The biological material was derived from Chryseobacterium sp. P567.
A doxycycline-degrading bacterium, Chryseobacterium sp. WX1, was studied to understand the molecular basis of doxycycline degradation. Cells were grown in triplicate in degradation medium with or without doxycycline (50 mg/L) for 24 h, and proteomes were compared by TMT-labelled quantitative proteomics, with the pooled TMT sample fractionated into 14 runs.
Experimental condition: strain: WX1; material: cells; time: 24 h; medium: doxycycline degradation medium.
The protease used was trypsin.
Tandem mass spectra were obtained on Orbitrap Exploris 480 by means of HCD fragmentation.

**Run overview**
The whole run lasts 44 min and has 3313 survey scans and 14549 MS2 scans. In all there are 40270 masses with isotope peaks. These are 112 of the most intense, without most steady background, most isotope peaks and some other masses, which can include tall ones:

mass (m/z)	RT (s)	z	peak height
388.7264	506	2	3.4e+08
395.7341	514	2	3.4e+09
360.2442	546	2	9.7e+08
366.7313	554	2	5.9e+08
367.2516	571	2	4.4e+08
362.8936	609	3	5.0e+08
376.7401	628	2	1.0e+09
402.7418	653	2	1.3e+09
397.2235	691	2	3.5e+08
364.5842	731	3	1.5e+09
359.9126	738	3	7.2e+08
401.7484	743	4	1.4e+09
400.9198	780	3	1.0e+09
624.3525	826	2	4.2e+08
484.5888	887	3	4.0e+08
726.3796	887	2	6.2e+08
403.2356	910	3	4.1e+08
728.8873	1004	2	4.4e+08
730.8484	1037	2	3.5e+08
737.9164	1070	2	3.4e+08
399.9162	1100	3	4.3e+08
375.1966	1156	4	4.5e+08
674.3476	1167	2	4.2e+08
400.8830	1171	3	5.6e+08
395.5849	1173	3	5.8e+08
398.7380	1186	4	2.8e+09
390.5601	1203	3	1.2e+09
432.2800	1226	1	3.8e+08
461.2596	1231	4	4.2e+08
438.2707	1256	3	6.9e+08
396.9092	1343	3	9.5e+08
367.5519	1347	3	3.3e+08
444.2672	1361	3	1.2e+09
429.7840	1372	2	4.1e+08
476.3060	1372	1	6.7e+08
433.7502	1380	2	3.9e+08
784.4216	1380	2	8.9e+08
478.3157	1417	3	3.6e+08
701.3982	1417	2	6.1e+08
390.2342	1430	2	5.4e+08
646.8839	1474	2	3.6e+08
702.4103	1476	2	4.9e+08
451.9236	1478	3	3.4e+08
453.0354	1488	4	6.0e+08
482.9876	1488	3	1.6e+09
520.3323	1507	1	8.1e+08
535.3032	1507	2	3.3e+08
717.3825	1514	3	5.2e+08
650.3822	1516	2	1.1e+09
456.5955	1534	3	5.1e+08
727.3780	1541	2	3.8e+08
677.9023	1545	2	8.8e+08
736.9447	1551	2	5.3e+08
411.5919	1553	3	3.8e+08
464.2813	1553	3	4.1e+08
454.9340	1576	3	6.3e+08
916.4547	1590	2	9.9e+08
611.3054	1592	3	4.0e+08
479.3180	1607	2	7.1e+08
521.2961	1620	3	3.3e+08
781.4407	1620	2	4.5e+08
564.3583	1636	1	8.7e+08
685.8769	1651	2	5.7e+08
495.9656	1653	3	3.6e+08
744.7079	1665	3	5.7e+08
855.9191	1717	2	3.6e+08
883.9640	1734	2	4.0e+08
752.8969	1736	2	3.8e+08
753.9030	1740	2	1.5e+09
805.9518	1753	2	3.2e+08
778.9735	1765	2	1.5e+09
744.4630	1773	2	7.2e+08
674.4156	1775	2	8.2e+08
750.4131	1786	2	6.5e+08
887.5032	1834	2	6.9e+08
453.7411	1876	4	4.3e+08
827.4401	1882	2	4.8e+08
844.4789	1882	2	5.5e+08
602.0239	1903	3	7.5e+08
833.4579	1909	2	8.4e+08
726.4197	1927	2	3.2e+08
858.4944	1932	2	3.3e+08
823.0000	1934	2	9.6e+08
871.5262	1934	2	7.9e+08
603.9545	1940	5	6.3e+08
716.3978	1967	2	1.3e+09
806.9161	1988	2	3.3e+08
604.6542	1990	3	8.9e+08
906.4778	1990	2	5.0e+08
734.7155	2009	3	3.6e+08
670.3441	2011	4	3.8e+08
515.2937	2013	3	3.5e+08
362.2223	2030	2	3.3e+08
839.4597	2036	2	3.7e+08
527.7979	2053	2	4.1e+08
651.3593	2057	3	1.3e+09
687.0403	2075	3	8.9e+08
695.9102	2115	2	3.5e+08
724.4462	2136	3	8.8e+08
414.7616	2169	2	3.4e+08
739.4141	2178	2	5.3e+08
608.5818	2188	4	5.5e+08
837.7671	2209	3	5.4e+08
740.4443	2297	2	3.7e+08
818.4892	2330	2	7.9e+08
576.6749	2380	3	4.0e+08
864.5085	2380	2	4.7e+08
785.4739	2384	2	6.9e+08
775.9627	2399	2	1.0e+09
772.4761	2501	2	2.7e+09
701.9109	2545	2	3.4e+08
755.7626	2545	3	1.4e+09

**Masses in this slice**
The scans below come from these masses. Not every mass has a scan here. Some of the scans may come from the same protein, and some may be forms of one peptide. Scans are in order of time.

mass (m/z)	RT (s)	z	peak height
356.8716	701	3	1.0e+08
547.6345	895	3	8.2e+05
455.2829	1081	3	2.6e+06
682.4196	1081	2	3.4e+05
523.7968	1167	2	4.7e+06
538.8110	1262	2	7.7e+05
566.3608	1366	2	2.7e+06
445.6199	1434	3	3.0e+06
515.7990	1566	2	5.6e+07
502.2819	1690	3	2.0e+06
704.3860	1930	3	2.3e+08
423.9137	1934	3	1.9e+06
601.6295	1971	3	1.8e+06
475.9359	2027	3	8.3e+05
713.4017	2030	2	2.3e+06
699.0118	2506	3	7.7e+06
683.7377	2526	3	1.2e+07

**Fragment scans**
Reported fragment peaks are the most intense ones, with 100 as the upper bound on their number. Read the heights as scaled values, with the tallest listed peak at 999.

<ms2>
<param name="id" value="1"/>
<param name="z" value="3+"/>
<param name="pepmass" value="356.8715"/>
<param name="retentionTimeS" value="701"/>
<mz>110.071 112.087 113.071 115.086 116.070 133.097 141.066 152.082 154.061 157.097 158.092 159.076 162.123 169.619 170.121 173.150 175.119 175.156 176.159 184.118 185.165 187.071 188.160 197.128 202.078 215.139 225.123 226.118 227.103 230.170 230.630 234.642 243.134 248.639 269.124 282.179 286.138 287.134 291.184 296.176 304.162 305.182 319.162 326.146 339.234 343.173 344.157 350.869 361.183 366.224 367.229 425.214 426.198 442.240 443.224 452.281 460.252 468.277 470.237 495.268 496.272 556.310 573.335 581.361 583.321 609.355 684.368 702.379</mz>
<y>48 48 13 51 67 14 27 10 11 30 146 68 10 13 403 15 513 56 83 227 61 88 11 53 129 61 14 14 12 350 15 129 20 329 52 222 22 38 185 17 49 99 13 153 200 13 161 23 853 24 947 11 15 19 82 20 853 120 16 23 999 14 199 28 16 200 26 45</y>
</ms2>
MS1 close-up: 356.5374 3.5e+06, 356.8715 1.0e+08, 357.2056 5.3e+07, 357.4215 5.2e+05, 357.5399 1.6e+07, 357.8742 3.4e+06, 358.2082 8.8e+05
Putative peptide: [+229.1629]-HELVGER [99%]
Source protein: Ribosomal protein uS12 methylthiotransferase RimO (rimO, A0AAD0YW26, Chryseobacterium indologenes)
Explained peaks: 496.272 -> b2, 367.229 -> b1, 361.183 -> y3, 460.252 -> y4, 175.119 -> y1, 230.170 -> tag ion, 248.639 -> b2++, 184.118 -> b1++, 609.355 -> b3, 339.234 -> a1, 573.335 -> y5, 344.157 -> y3-NH3, 158.092 -> y1-NH3, 468.277 -> a2, 305.182 -> b3++, 187.071 -> int(GE), 443.224 -> y4-NH3, 159.076 -> int(GE-CO), 215.139 -> int(EL-CO), 304.162 -> y2, 110.071 -> H immonium, 112.087 -> R-NH3 immonium, 702.379 -> y6, 287.134 -> y2-NH3, 157.097 -> int(VG), 581.361 -> a3, 684.368 -> y6-H2O, 350.869 -> precursor-H2O+++, 286.138 -> int(VGE), 243.134 -> int(EL), 442.240 -> y4-H2O, 296.176 -> b3-H2O++, 230.630 -> y4++, 556.310 -> y5-NH3, 225.123 -> int(EL-H2O), 343.173 -> y3-H2O

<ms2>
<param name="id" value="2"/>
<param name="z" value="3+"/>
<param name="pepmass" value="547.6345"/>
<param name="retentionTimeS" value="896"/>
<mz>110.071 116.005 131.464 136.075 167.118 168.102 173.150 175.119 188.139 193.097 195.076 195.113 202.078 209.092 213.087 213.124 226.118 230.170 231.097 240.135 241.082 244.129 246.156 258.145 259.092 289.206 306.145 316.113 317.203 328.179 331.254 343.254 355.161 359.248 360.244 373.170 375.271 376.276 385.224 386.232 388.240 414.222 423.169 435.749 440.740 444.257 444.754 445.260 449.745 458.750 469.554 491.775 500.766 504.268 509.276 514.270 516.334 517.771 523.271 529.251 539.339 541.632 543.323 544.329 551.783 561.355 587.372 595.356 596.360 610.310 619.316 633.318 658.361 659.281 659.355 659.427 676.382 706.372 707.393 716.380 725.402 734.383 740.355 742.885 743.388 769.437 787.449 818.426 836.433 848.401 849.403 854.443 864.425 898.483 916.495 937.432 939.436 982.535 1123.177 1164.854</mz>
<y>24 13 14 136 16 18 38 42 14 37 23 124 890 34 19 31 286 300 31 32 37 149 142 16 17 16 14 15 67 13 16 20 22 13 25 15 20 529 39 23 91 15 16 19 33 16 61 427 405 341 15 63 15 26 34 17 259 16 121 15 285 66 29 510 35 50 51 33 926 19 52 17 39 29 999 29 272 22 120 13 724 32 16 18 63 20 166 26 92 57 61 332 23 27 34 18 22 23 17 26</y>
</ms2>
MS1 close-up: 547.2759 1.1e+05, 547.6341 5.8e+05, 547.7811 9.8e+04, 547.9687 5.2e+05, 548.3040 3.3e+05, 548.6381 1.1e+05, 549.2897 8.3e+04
Putative peptide: SAGVDK[+229.1629]EEGYK[+229.1629] [98%]
Source protein: Phosphoribosylformylglycinamidine cyclo-ligase (purM, A0A411DLZ8, Chryseobacterium indologenes)
Explained peaks: 596.360 -> y3, 725.402 -> y4, 376.276 -> y1, 449.745 -> b7-H2O++, 458.750 -> b7++, 854.443 -> y5, 230.170 -> tag ion, 539.339 -> y2, 787.449 -> b6, 136.075 -> Y immonium, 523.271 -> b8++, 707.393 -> y4-H2O, 836.433 -> y5-H2O, 541.632 -> precursor-H2O+++, 385.224 -> b6-H2O++, 241.082 -> int(EE-H2O), 551.783 -> b9++, 916.495 -> b7, 231.097 -> int(EE-CO), 898.483 -> b7-H2O, 769.437 -> b6-H2O, 514.270 -> b8-H2O++, 259.092 -> int(EE), 633.318 -> b10++, 316.113 -> int(EEG), 359.248 -> y1-NH3

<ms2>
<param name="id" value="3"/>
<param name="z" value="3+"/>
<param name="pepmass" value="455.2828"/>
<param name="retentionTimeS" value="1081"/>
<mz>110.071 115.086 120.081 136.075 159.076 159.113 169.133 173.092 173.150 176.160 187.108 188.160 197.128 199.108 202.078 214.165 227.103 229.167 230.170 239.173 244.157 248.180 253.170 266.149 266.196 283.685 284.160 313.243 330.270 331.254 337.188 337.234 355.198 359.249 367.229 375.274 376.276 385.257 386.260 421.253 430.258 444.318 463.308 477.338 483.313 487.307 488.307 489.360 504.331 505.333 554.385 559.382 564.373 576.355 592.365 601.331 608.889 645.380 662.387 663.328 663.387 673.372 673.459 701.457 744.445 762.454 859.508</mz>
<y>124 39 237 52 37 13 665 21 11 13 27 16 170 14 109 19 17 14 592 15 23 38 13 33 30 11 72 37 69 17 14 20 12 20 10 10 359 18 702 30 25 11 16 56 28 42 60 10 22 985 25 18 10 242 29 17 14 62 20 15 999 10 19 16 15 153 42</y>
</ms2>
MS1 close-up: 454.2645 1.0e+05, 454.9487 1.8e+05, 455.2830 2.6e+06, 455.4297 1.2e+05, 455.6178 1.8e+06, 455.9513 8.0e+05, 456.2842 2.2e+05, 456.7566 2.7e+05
Putative peptide: FK[+229.1629]PVSAEK[+229.1629] [99%]
Source protein: Polyketide cyclase (EU348_07540, A0A411DKY1, Chryseobacterium indologenes)
Explained peaks: 663.387 -> y4, 505.333 -> b2, 169.133 -> int(PV-CO), 230.170 -> tag ion, 376.276 -> y1, 576.355 -> y3, 120.081 -> F immonium, 197.128 -> int(PV), 762.454 -> y5, 284.160 -> int(PVS), 645.380 -> y4-H2O, 488.307 -> b2-NH3, 477.338 -> a2, 487.307 -> y2-H2O, 159.076 -> int(SA), 266.149 -> int(PVS-H2O), 187.108 -> int(VS), 554.385 -> int(K[+229.1629]PV), 244.157 -> y2-H2O++, 359.249 -> y1-NH3, 673.459 -> a4, 701.457 -> b4, 744.445 -> y5-H2O, 608.889 -> y7++, 253.170 -> b2++, 159.113 -> int(VS-CO), 355.198 -> int(PVSA)

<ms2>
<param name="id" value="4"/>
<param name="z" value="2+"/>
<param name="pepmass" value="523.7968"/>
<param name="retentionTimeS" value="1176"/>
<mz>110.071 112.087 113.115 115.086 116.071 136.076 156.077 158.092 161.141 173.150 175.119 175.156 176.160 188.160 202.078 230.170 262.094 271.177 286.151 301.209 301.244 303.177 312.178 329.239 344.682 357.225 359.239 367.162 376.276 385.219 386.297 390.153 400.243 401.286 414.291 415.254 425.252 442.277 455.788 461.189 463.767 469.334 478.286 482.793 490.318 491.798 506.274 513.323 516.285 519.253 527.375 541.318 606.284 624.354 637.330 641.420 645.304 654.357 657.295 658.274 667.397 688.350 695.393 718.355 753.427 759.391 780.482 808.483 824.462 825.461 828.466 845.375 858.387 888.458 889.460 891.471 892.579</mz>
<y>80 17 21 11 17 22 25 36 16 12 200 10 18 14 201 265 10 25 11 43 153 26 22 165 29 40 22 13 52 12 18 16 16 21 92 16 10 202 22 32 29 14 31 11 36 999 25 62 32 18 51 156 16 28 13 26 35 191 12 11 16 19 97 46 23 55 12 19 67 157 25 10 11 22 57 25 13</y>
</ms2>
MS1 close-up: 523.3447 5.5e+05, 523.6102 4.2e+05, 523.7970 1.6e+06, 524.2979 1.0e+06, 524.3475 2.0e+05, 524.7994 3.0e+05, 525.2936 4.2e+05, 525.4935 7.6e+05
Putative peptide: [+229.1629]-VPDM[+15.9949]AIR [95%]
Source protein: Ribosomal protein uS12 methylthiotransferase RimO (rimO, A0AAD0YW26, Chryseobacterium indologenes)
Explained peaks: 491.798 -> precursor-CH4SO++, 230.170 -> tag ion, 442.277 -> y4-CH4SO, 175.119 -> y1, 654.357 -> y6-CH4SO, 329.239 -> b1, 541.318 -> b3, 301.244 -> a1, 695.393 -> b5-CH4SO, 513.323 -> a3, 759.391 -> b5, 718.355 -> y6, 158.092 -> y1-NH3, 624.354 -> b4-CH4SO, 271.177 -> y2-NH3, 506.274 -> y4, 359.239 -> y3, 688.350 -> b4, 112.087 -> R-NH3 immonium

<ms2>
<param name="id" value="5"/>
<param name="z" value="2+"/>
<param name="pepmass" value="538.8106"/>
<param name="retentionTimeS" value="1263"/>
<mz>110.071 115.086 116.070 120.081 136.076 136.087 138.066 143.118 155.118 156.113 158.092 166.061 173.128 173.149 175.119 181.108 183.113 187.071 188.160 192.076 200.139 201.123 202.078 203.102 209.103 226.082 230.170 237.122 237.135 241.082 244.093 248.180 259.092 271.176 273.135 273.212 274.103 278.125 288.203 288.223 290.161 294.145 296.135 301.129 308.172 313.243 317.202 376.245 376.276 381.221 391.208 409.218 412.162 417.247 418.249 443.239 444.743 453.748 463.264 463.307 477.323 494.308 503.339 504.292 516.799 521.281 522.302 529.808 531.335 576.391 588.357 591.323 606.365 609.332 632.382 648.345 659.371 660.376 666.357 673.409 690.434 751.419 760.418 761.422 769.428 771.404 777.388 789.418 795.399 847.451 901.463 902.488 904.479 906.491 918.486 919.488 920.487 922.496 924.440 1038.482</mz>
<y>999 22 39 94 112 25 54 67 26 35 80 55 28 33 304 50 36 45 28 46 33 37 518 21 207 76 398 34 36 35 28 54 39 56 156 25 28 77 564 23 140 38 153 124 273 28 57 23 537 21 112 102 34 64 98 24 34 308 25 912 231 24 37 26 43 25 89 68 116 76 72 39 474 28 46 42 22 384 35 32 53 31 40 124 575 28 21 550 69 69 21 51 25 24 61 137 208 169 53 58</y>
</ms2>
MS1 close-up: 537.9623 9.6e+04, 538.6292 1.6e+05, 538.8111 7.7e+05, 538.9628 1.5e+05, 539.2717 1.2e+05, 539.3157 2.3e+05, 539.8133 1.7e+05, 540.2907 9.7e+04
Putative peptide: [+229.1629]-STLEEIR [98%]
Source protein: Fructose-bisphosphate aldolase (fbaA, A0A411DRX4, Chryseobacterium indologenes)
Explained peaks: 288.203 -> y2, 789.418 -> b5, 230.170 -> tag ion, 660.376 -> b4, 175.119 -> y1, 761.422 -> a5, 531.335 -> b3, 418.249 -> b2, 158.092 -> y1-NH3, 529.808 -> precursor-H2O++, 417.247 -> y3, 317.202 -> b1, 271.176 -> y2-NH3, 632.382 -> a4, 760.418 -> y6, 503.339 -> a3, 771.404 -> b5-H2O, 659.371 -> y5

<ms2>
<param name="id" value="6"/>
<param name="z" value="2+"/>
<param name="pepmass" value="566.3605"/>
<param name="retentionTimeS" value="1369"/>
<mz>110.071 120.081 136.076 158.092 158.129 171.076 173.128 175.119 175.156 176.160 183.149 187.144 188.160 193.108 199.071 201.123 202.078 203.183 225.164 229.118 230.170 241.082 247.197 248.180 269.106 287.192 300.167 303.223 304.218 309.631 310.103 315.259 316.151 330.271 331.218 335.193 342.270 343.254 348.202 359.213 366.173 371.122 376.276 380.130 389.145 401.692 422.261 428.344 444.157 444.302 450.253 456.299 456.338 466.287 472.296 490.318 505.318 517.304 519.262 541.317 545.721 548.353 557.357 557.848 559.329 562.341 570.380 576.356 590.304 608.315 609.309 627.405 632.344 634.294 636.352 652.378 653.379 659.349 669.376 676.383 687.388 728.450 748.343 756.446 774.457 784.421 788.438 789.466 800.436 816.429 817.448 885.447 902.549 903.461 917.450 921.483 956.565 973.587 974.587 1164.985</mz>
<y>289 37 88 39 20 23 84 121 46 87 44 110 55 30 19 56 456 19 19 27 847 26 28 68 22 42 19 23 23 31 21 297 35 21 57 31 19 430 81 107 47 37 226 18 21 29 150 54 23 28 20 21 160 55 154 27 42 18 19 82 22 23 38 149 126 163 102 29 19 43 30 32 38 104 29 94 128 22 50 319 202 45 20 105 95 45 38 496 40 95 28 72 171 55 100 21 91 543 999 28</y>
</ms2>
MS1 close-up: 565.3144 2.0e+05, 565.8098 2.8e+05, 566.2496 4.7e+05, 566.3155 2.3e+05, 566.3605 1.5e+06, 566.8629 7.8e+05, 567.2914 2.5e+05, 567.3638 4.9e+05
Putative peptide: not identified

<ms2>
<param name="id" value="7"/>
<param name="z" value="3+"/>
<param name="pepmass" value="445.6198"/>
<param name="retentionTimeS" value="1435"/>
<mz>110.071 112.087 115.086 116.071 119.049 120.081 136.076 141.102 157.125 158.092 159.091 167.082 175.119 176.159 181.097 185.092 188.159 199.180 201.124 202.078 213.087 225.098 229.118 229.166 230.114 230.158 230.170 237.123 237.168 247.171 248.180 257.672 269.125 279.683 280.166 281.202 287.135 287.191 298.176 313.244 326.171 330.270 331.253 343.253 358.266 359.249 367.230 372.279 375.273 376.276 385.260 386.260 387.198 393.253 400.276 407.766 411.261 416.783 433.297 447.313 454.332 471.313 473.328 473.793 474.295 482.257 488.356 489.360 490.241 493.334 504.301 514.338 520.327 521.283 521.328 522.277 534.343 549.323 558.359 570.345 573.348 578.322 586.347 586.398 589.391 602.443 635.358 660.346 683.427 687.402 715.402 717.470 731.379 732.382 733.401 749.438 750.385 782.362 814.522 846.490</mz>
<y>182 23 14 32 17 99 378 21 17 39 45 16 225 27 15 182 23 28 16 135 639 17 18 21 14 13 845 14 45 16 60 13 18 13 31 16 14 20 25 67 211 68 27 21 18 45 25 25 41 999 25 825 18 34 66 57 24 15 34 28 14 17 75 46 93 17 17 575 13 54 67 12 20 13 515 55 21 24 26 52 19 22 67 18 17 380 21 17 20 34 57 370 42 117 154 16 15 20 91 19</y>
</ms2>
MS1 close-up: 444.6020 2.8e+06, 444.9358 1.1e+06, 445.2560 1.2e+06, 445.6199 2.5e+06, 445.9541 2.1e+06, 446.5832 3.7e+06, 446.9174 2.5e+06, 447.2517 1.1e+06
Putative peptide: YK[+229.1629]PDLIK[+229.1629] [90%]; or YK[+229.1629]PDILK[+229.1629] [10%]
Source protein: Ribosomal protein uS12 methylthiotransferase RimO (rimO, A0AAD0YW26, Chryseobacterium indologenes)
Explained peaks under the best match: 376.276 -> y1, 230.170 -> tag ion, 213.087 -> int(PD), 489.360 -> y2, 521.328 -> b2, 602.443 -> y3, 136.076 -> Y immonium, 717.470 -> y4, 326.171 -> int(PDL), 185.092 -> int(PD-CO), 733.401 -> b4, 814.522 -> y5, 504.301 -> b2-NH3, 407.766 -> y5++, 715.402 -> b4-H2O, 493.334 -> a2, 570.345 -> int(K[+229.1629]PD), 359.249 -> y1-NH3, 683.427 -> int(K[+229.1629]PDL), 846.490 -> b5, 229.118 -> int(DL), 358.266 -> y1-H2O, 586.398 -> y6++, 201.124 -> int(DL-CO)

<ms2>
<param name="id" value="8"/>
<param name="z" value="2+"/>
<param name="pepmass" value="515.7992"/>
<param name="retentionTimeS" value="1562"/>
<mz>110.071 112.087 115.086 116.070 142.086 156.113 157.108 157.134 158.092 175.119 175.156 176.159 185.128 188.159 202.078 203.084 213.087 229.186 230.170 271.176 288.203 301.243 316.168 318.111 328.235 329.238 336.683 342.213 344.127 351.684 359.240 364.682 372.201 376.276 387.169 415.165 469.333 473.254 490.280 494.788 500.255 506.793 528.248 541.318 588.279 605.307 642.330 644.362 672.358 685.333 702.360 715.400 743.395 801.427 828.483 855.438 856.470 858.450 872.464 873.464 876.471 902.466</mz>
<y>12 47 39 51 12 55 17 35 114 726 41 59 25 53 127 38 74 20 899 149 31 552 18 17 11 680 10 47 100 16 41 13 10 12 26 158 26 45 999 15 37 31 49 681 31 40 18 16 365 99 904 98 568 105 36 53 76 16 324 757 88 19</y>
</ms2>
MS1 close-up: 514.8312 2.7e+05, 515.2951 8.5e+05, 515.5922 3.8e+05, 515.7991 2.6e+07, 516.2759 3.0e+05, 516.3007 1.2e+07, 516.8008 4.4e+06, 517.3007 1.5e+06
Against scan 4, the neutral mass is about 16.00 Da lighter. The peaks in common include scan 4's b1, b3, y1 and y3. Moved by the same mass: that scan's b4 to 672.358, b5 to 743.395, y4 to 490.280, y6 to 702.360.
Putative peptide: [+229.1629]-VPDMAIR [99%]
Source protein: Ribosomal protein uS12 methylthiotransferase RimO (rimO, A0AAD0YW26, Chryseobacterium indologenes)
Explained peaks: 490.280 -> y4, 702.360 -> y6, 230.170 -> tag ion, 175.119 -> y1, 541.318 -> b3, 329.238 -> b1, 743.395 -> b5, 301.243 -> a1, 672.358 -> b4, 415.165 -> int(PDMA), 271.176 -> y2-NH3, 158.092 -> y1-NH3, 344.127 -> int(PDM), 685.333 -> y6-NH3, 715.400 -> a5, 213.087 -> int(PD), 528.248 -> int(PDMAI), 112.087 -> R-NH3 immonium, 342.213 -> y3-NH3, 473.254 -> y4-NH3, 359.240 -> y3, 605.307 -> y5, 203.084 -> int(MA), 157.134 -> int(AI-CO), 506.793 -> precursor-H2O++, 288.203 -> y2, 588.279 -> y5-NH3, 185.128 -> int(AI), 316.168 -> int(MAI), 157.108 -> y1-H2O, 318.111 -> int(DMA), 351.684 -> y6++, 644.362 -> a4

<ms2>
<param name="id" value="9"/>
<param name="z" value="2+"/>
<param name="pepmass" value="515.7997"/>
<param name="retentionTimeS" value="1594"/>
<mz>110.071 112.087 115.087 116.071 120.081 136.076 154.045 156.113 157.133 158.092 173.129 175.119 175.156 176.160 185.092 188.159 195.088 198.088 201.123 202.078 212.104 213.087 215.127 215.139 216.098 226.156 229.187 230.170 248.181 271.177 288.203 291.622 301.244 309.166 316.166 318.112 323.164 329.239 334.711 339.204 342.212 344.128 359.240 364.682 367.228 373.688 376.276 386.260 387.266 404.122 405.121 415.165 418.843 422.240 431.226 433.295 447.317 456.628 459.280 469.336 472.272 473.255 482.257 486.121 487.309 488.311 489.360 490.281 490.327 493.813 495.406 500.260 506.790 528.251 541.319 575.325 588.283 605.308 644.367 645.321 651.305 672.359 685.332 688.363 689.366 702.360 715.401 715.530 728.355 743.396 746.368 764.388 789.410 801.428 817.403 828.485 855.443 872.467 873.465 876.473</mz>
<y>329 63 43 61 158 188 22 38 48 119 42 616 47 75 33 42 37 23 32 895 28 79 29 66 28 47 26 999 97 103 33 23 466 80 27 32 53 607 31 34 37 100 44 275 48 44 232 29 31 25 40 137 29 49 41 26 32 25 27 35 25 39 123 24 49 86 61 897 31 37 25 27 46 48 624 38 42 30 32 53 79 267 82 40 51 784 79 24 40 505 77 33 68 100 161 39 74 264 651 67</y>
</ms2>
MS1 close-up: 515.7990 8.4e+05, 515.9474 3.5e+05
Same precursor as scan 8. The peaks in common include scan 8's b4, b5, y1, y2, y3, y4, y5 and y6.
Putative peptide: [+229.1629]-VPDMAIR [99%]
Source protein: Ribosomal protein uS12 methylthiotransferase RimO (rimO, A0AAD0YW26, Chryseobacterium indologenes)
Explained peaks: 230.170 -> tag ion, 490.281 -> y4, 702.360 -> y6, 541.319 -> b3, 175.119 -> y1, 329.239 -> b1, 743.396 -> b5, 301.244 -> a1, 672.359 -> b4, 415.165 -> int(PDMA), 158.092 -> y1-NH3, 271.177 -> y2-NH3, 344.128 -> int(PDM), 685.332 -> y6-NH3, 715.401 -> a5, 213.087 -> int(PD), 112.087 -> R-NH3 immonium, 528.251 -> int(PDMAI), 506.790 -> precursor-H2O++, 359.240 -> y3, 588.283 -> y5-NH3, 473.255 -> y4-NH3, 342.212 -> y3-NH3, 288.203 -> y2, 185.092 -> int(PD-CO), 644.367 -> a4, 318.112 -> int(DMA), 605.308 -> y5, 316.166 -> int(MAI), 472.272 -> y4-H2O

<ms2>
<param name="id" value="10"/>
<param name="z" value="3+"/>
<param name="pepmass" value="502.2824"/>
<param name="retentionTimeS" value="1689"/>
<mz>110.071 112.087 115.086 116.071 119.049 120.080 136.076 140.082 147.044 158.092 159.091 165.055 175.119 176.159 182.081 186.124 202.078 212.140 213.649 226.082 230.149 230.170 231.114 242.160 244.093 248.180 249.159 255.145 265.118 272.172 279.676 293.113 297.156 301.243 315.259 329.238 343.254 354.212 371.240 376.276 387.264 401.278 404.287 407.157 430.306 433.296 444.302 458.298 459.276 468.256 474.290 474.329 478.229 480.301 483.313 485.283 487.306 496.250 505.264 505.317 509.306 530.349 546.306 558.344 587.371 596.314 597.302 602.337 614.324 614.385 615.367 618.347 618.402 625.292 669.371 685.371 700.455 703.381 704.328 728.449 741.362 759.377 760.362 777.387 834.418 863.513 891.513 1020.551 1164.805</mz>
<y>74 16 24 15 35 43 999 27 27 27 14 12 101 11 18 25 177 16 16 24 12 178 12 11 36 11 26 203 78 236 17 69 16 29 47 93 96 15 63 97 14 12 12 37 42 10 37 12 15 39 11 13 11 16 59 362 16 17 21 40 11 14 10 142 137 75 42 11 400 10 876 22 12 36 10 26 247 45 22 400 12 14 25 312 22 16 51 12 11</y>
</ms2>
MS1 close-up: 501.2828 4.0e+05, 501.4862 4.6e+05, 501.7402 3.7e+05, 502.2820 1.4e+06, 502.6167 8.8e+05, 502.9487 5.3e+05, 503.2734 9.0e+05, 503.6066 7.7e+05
Putative peptide: [+229.1629]-ITGGGLYENVPR [99%]
Source protein: Phosphoribosylformylglycinamidine cyclo-ligase (purM, A0A411DLZ8, Chryseobacterium indologenes)
Explained peaks: 136.076 -> Y immonium, 615.367 -> b5, 728.449 -> b6, 614.324 -> y5, 485.283 -> y4, 777.387 -> y6, 700.455 -> a6, 272.172 -> y2, 255.145 -> y2-NH3, 230.170 -> tag ion, 558.344 -> b4, 587.371 -> a5, 175.119 -> y1, 343.254 -> b1, 265.118 -> int(YE-CO), 596.314 -> y5-H2O, 293.113 -> int(YE), 371.240 -> y3, 483.313 -> b3-H2O, 891.513 -> b7, 315.259 -> a1, 597.302 -> y5-NH3, 468.256 -> y4-NH3, 444.302 -> b2, 407.157 -> int(YEN), 244.093 -> int(EN), 158.092 -> y1-NH3, 760.362 -> y6-NH3, 186.124 -> y3++, 226.082 -> int(EN-H2O), 112.087 -> R-NH3 immonium, 863.513 -> a7, 354.212 -> y3-NH3, 759.377 -> y6-H2O, 530.349 -> a4, 1020.551 -> b8

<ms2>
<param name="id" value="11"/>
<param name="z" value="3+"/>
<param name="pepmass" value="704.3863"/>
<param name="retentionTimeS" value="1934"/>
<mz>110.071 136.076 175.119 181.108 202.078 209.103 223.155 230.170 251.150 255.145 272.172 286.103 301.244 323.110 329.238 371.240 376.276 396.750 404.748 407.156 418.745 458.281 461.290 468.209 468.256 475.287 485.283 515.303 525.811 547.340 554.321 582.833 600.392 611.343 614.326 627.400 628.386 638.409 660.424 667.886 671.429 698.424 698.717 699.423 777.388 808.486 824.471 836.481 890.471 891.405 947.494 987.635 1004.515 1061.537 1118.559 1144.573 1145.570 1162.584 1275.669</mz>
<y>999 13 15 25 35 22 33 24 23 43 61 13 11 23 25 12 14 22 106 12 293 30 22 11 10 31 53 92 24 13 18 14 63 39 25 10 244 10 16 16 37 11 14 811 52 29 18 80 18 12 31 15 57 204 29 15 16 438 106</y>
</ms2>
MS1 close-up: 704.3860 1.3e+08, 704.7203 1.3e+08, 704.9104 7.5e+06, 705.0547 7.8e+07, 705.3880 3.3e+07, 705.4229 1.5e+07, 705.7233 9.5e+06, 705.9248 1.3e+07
Relative to scan 10, the neutral mass is about 606.31 Da heavier. Shared peaks include that scan's y1, y2, y3, y4, y5 and y6.
Putative peptide: [+229.1629]-VEGIAHITGGGLYENVPR [99%]
Source protein: Phosphoribosylformylglycinamidine cyclo-ligase (purM, A0A411DLZ8, Chryseobacterium indologenes)
Explained peaks: 110.071 -> H immonium, 699.423 -> b5, 1162.584 -> y11, 418.745 -> b6++, 628.386 -> b4, 1061.537 -> y10, 1275.669 -> y12, 515.303 -> b3, 836.481 -> b6, 600.392 -> a4, 272.172 -> y2, 1004.515 -> y9, 485.283 -> y4, 777.388 -> y6, 255.145 -> y2-NH3, 611.343 -> b11++, 671.429 -> a5, 223.155 -> int(HI-CO), 947.494 -> y8, 475.287 -> b7++, 458.281 -> b2, 808.486 -> a6, 329.238 -> b1, 181.108 -> int(AH-CO), 614.326 -> y5, 525.811 -> b8++, 230.170 -> tag ion, 251.150 -> int(HI), 209.103 -> int(AH), 554.321 -> b9++, 890.471 -> y7, 667.886 -> b12++, 1145.570 -> y11-H2O 13C, 175.119 -> y1, 1144.573 -> y11-H2O, 698.717 -> precursor-NH3+++, 582.833 -> b10++, 136.076 -> Y immonium, 371.240 -> y3, 407.156 -> int(YEN), 301.244 -> a1, 468.256 -> y4-NH3

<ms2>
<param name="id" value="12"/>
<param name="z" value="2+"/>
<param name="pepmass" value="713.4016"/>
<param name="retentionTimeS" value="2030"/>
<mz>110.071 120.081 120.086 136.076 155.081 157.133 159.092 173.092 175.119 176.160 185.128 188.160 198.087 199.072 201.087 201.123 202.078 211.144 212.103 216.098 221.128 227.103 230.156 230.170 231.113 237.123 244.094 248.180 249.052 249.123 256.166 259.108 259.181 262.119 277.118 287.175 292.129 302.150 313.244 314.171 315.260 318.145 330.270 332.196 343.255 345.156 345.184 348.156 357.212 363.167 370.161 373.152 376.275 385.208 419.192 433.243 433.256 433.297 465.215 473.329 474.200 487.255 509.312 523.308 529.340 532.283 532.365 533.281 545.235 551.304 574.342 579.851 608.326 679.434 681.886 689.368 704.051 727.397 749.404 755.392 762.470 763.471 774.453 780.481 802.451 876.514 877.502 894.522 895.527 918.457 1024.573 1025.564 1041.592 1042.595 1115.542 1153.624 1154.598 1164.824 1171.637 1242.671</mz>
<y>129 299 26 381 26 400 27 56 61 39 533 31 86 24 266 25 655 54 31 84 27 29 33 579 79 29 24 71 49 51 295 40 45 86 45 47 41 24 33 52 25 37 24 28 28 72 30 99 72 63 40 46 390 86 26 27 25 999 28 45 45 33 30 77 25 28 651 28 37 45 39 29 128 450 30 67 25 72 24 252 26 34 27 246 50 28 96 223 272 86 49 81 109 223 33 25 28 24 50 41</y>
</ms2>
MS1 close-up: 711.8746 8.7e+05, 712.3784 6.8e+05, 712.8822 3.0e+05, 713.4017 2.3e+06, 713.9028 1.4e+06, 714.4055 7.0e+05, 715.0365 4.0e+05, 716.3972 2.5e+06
Putative peptide: ALAEFNTFVGK[+229.1629] [99%]
Source protein: Amidinotransferase (EG352_17385, A0A1Z3W7L0, Chryseobacterium indologenes)
Explained peaks: 433.297 -> y2, 532.365 -> y3, 230.170 -> tag ion, 185.128 -> b2, 679.434 -> y4, 157.133 -> a2, 376.275 -> y1, 120.081 -> F immonium, 256.166 -> b3, 201.087 -> int(AE), 780.481 -> y5, 894.522 -> y6, 1041.592 -> y7, 348.156 -> int(AEF), 877.502 -> y6-NH3, 262.119 -> int(FN), 385.208 -> b4, 198.087 -> int(NT-H2O), 216.098 -> int(NT), 231.113 -> int(TF-H2O), 345.156 -> int(FNT-H2O), 357.212 -> a4, 363.167 -> int(FNT), 173.092 -> int(AE-CO), 314.171 -> int(LAE), 249.123 -> int(TF), 1024.573 -> y7-NH3, 277.118 -> int(EF), 259.108 -> int(EF-H2O), 876.514 -> y6-H2O, 221.128 -> int(TF-CO), 762.470 -> y5-H2O

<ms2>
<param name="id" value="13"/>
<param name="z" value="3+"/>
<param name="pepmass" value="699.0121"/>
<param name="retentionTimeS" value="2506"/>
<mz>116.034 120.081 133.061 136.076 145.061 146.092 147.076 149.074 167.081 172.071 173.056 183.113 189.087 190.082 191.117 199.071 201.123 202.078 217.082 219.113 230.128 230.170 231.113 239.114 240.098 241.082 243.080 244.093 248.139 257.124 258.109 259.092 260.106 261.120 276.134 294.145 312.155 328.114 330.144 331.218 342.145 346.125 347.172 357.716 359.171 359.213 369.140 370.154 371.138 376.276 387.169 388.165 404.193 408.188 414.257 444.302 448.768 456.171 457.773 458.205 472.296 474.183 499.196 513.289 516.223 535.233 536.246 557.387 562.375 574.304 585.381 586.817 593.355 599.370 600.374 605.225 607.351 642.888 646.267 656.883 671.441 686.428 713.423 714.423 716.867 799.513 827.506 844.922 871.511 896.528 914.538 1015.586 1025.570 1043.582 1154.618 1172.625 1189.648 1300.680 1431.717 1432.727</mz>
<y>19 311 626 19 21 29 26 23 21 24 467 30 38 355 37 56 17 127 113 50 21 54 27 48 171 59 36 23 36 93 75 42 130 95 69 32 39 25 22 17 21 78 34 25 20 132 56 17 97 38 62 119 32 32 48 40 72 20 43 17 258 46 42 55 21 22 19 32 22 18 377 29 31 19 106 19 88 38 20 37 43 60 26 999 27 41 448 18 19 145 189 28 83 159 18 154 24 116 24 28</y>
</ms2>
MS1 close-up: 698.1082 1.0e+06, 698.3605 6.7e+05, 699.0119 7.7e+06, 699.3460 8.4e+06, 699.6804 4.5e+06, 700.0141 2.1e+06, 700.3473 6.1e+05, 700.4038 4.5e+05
Putative peptide: [+229.1629]-EIIEISEEQMQQFAGN [99%]
Source protein: Amidinotransferase (EG352_17385, A0A1Z3W7L0, Chryseobacterium indologenes)
Explained peaks: 714.423 -> b4, 133.061 -> y1, 173.056 -> y2-NH3, 827.506 -> b5, 585.381 -> b3, 190.082 -> y2, 120.081 -> F immonium, 472.296 -> b2, 914.538 -> b6, 240.098 -> int(EQ-H2O), 1043.582 -> b7, 1172.625 -> b8, 896.528 -> b6-H2O, 359.213 -> b1, 260.106 -> int(QM), 388.165 -> int(QMQ), 1300.680 -> b9, 217.082 -> int(SE), 261.120 -> y3, 257.124 -> int(QQ), 1025.570 -> b7-H2O, 346.125 -> int(SEE), 258.109 -> int(EQ), 276.134 -> int(QF), 686.428 -> a4, 241.082 -> int(EE-H2O), 199.071 -> int(SE-H2O), 230.170 -> tag ion, 219.113 -> int(FA), 474.183 -> int(SEEQ), 259.092 -> int(EE), 799.513 -> a5, 444.302 -> a2, 189.087 -> int(SE-CO), 191.117 -> int(FA-CO), 248.139 -> int(QF-CO), 347.172 -> int(QFA), 408.188 -> y4, 557.387 -> a3, 404.193 -> int(QQF), 183.113 -> int(IS-H2O), 1015.586 -> a7, 1432.727 -> b10 13C, 328.114 -> int(SEE-H2O), 1431.717 -> b10, 172.071 -> y2-H2O, 244.093 -> y3-NH3, 535.233 -> int(MQQF), 516.223 -> int(QMQQ), 116.034 -> y1-NH3, 536.246 -> y5, 1154.618 -> b8-H2O, 201.123 -> int(IS), 331.218 -> a1

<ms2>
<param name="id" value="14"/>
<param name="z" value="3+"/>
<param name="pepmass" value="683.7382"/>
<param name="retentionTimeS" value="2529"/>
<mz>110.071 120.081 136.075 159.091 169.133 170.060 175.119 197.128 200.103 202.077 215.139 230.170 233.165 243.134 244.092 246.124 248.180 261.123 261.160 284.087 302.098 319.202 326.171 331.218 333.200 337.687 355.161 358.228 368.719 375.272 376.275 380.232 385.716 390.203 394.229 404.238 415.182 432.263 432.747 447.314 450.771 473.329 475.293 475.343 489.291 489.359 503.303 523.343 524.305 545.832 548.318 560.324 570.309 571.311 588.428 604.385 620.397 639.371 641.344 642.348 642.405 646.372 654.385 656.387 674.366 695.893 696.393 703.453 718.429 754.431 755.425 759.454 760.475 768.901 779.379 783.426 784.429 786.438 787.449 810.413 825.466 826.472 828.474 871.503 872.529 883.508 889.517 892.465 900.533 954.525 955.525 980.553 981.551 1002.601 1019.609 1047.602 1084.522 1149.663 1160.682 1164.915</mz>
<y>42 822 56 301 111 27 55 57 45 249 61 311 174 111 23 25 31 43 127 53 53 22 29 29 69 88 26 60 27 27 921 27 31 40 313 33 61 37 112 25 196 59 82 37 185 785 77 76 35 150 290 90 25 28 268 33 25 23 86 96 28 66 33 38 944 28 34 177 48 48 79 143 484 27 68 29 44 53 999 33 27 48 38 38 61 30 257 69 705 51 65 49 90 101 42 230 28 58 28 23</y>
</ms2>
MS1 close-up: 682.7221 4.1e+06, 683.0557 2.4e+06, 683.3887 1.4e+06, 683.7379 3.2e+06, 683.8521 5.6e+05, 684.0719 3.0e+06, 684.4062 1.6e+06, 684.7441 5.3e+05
Putative peptide: [+229.1629]-TTAGNLLFLEGDVIK[+229.1629] [99%]
Source protein: Aminodeoxychorismate lyase (EU348_05480, A0A411DJZ4, Chryseobacterium indologenes)
Explained peaks: 787.449 -> b6, 674.366 -> b5, 376.275 -> y1, 120.081 -> F immonium, 489.359 -> y2, 900.533 -> b7, 760.475 -> y5, 230.170 -> tag ion, 588.428 -> y3, 889.517 -> y6, 1047.602 -> b8, 703.453 -> y4, 233.165 -> int(LF-CO), 759.454 -> a6, 261.160 -> int(LF), 243.134 -> int(LE), 1002.601 -> y7, 560.324 -> b4, 503.303 -> b3, 646.372 -> a5, 415.182 -> int(LEGD), 215.139 -> int(LE-CO), 1149.663 -> y8, 302.098 -> int(EGD), 284.087 -> int(EGD-H2O), 1019.609 -> a8, 390.203 -> int(FLE), 871.503 -> y6-H2O, 432.263 -> b2, 883.508 -> b7-NH3, 331.218 -> b1, 1160.682 -> b9
Likely also present: [+229.1629]-QPDAIAQLPVEMFK[+229.1629] [z=3] - 523.343 -> y2, 570.309 -> b3, 641.344 -> b4, 654.385 -> y3, 754.431 -> b5, 783.426 -> y4, 825.466 -> b6

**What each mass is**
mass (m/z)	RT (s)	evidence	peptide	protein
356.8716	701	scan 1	[+229.1629]-HELVGER	rimO
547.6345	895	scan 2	SAGVDK[+229.1629]EEGYK[+229.1629]	purM
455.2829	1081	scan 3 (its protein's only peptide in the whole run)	FK[+229.1629]PVSAEK[+229.1629]	Polyketide cyclase (A0A411DKY1) (rests on one peptide)
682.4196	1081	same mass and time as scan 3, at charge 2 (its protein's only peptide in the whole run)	FK[+229.1629]PVSAEK[+229.1629]	Polyketide cyclase (A0A411DKY1) (rests on one peptide)
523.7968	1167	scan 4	[+229.1629]-VPDM[+15.9949]AIR	rimO
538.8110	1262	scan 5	[+229.1629]-STLEEIR	fbaA
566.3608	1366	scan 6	unlabelled	-
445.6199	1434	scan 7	YK[+229.1629]PDLIK[+229.1629]	rimO
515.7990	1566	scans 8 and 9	[+229.1629]-VPDMAIR	rimO
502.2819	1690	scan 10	[+229.1629]-ITGGGLYENVPR	purM
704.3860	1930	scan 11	[+229.1629]-VEGIAHITGGGLYENVPR	purM
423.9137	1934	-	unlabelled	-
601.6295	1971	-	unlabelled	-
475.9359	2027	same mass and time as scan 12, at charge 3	ALAEFNTFVGK[+229.1629]	Amidinotransferase (A0A1Z3W7L0)
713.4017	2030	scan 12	ALAEFNTFVGK[+229.1629]	Amidinotransferase (A0A1Z3W7L0)
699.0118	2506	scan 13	[+229.1629]-EIIEISEEQMQQFAGN	Amidinotransferase (A0A1Z3W7L0)
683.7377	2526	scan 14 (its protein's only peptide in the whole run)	[+229.1629]-TTAGNLLFLEGDVIK[+229.1629]	Aminodeoxychorismate lyase (A0A411DJZ4) (rests on one peptide)

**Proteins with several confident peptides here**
- Scans 1, 4, 7, 8 and 9: 3 peptides of Ribosomal protein uS12 methylthiotransferase RimO (rimO, A0AAD0YW26, Chryseobacterium indologenes). These scans cover residues 92-98, 125-131 and 286-292 of its 433 residues.
- Scans 2, 10 and 11: 3 peptides of Phosphoribosylformylglycinamidine cyclo-ligase (purM, A0A411DLZ8, Chryseobacterium indologenes). These scans cover residues 7-17 and 232-249 of its 330 residues.
- Scans 12 and 13: 2 peptides of Amidinotransferase (EG352_17385, A0A1Z3W7L0, Chryseobacterium indologenes). These scans cover residues 40-50 and 227-242 of its 307 residues.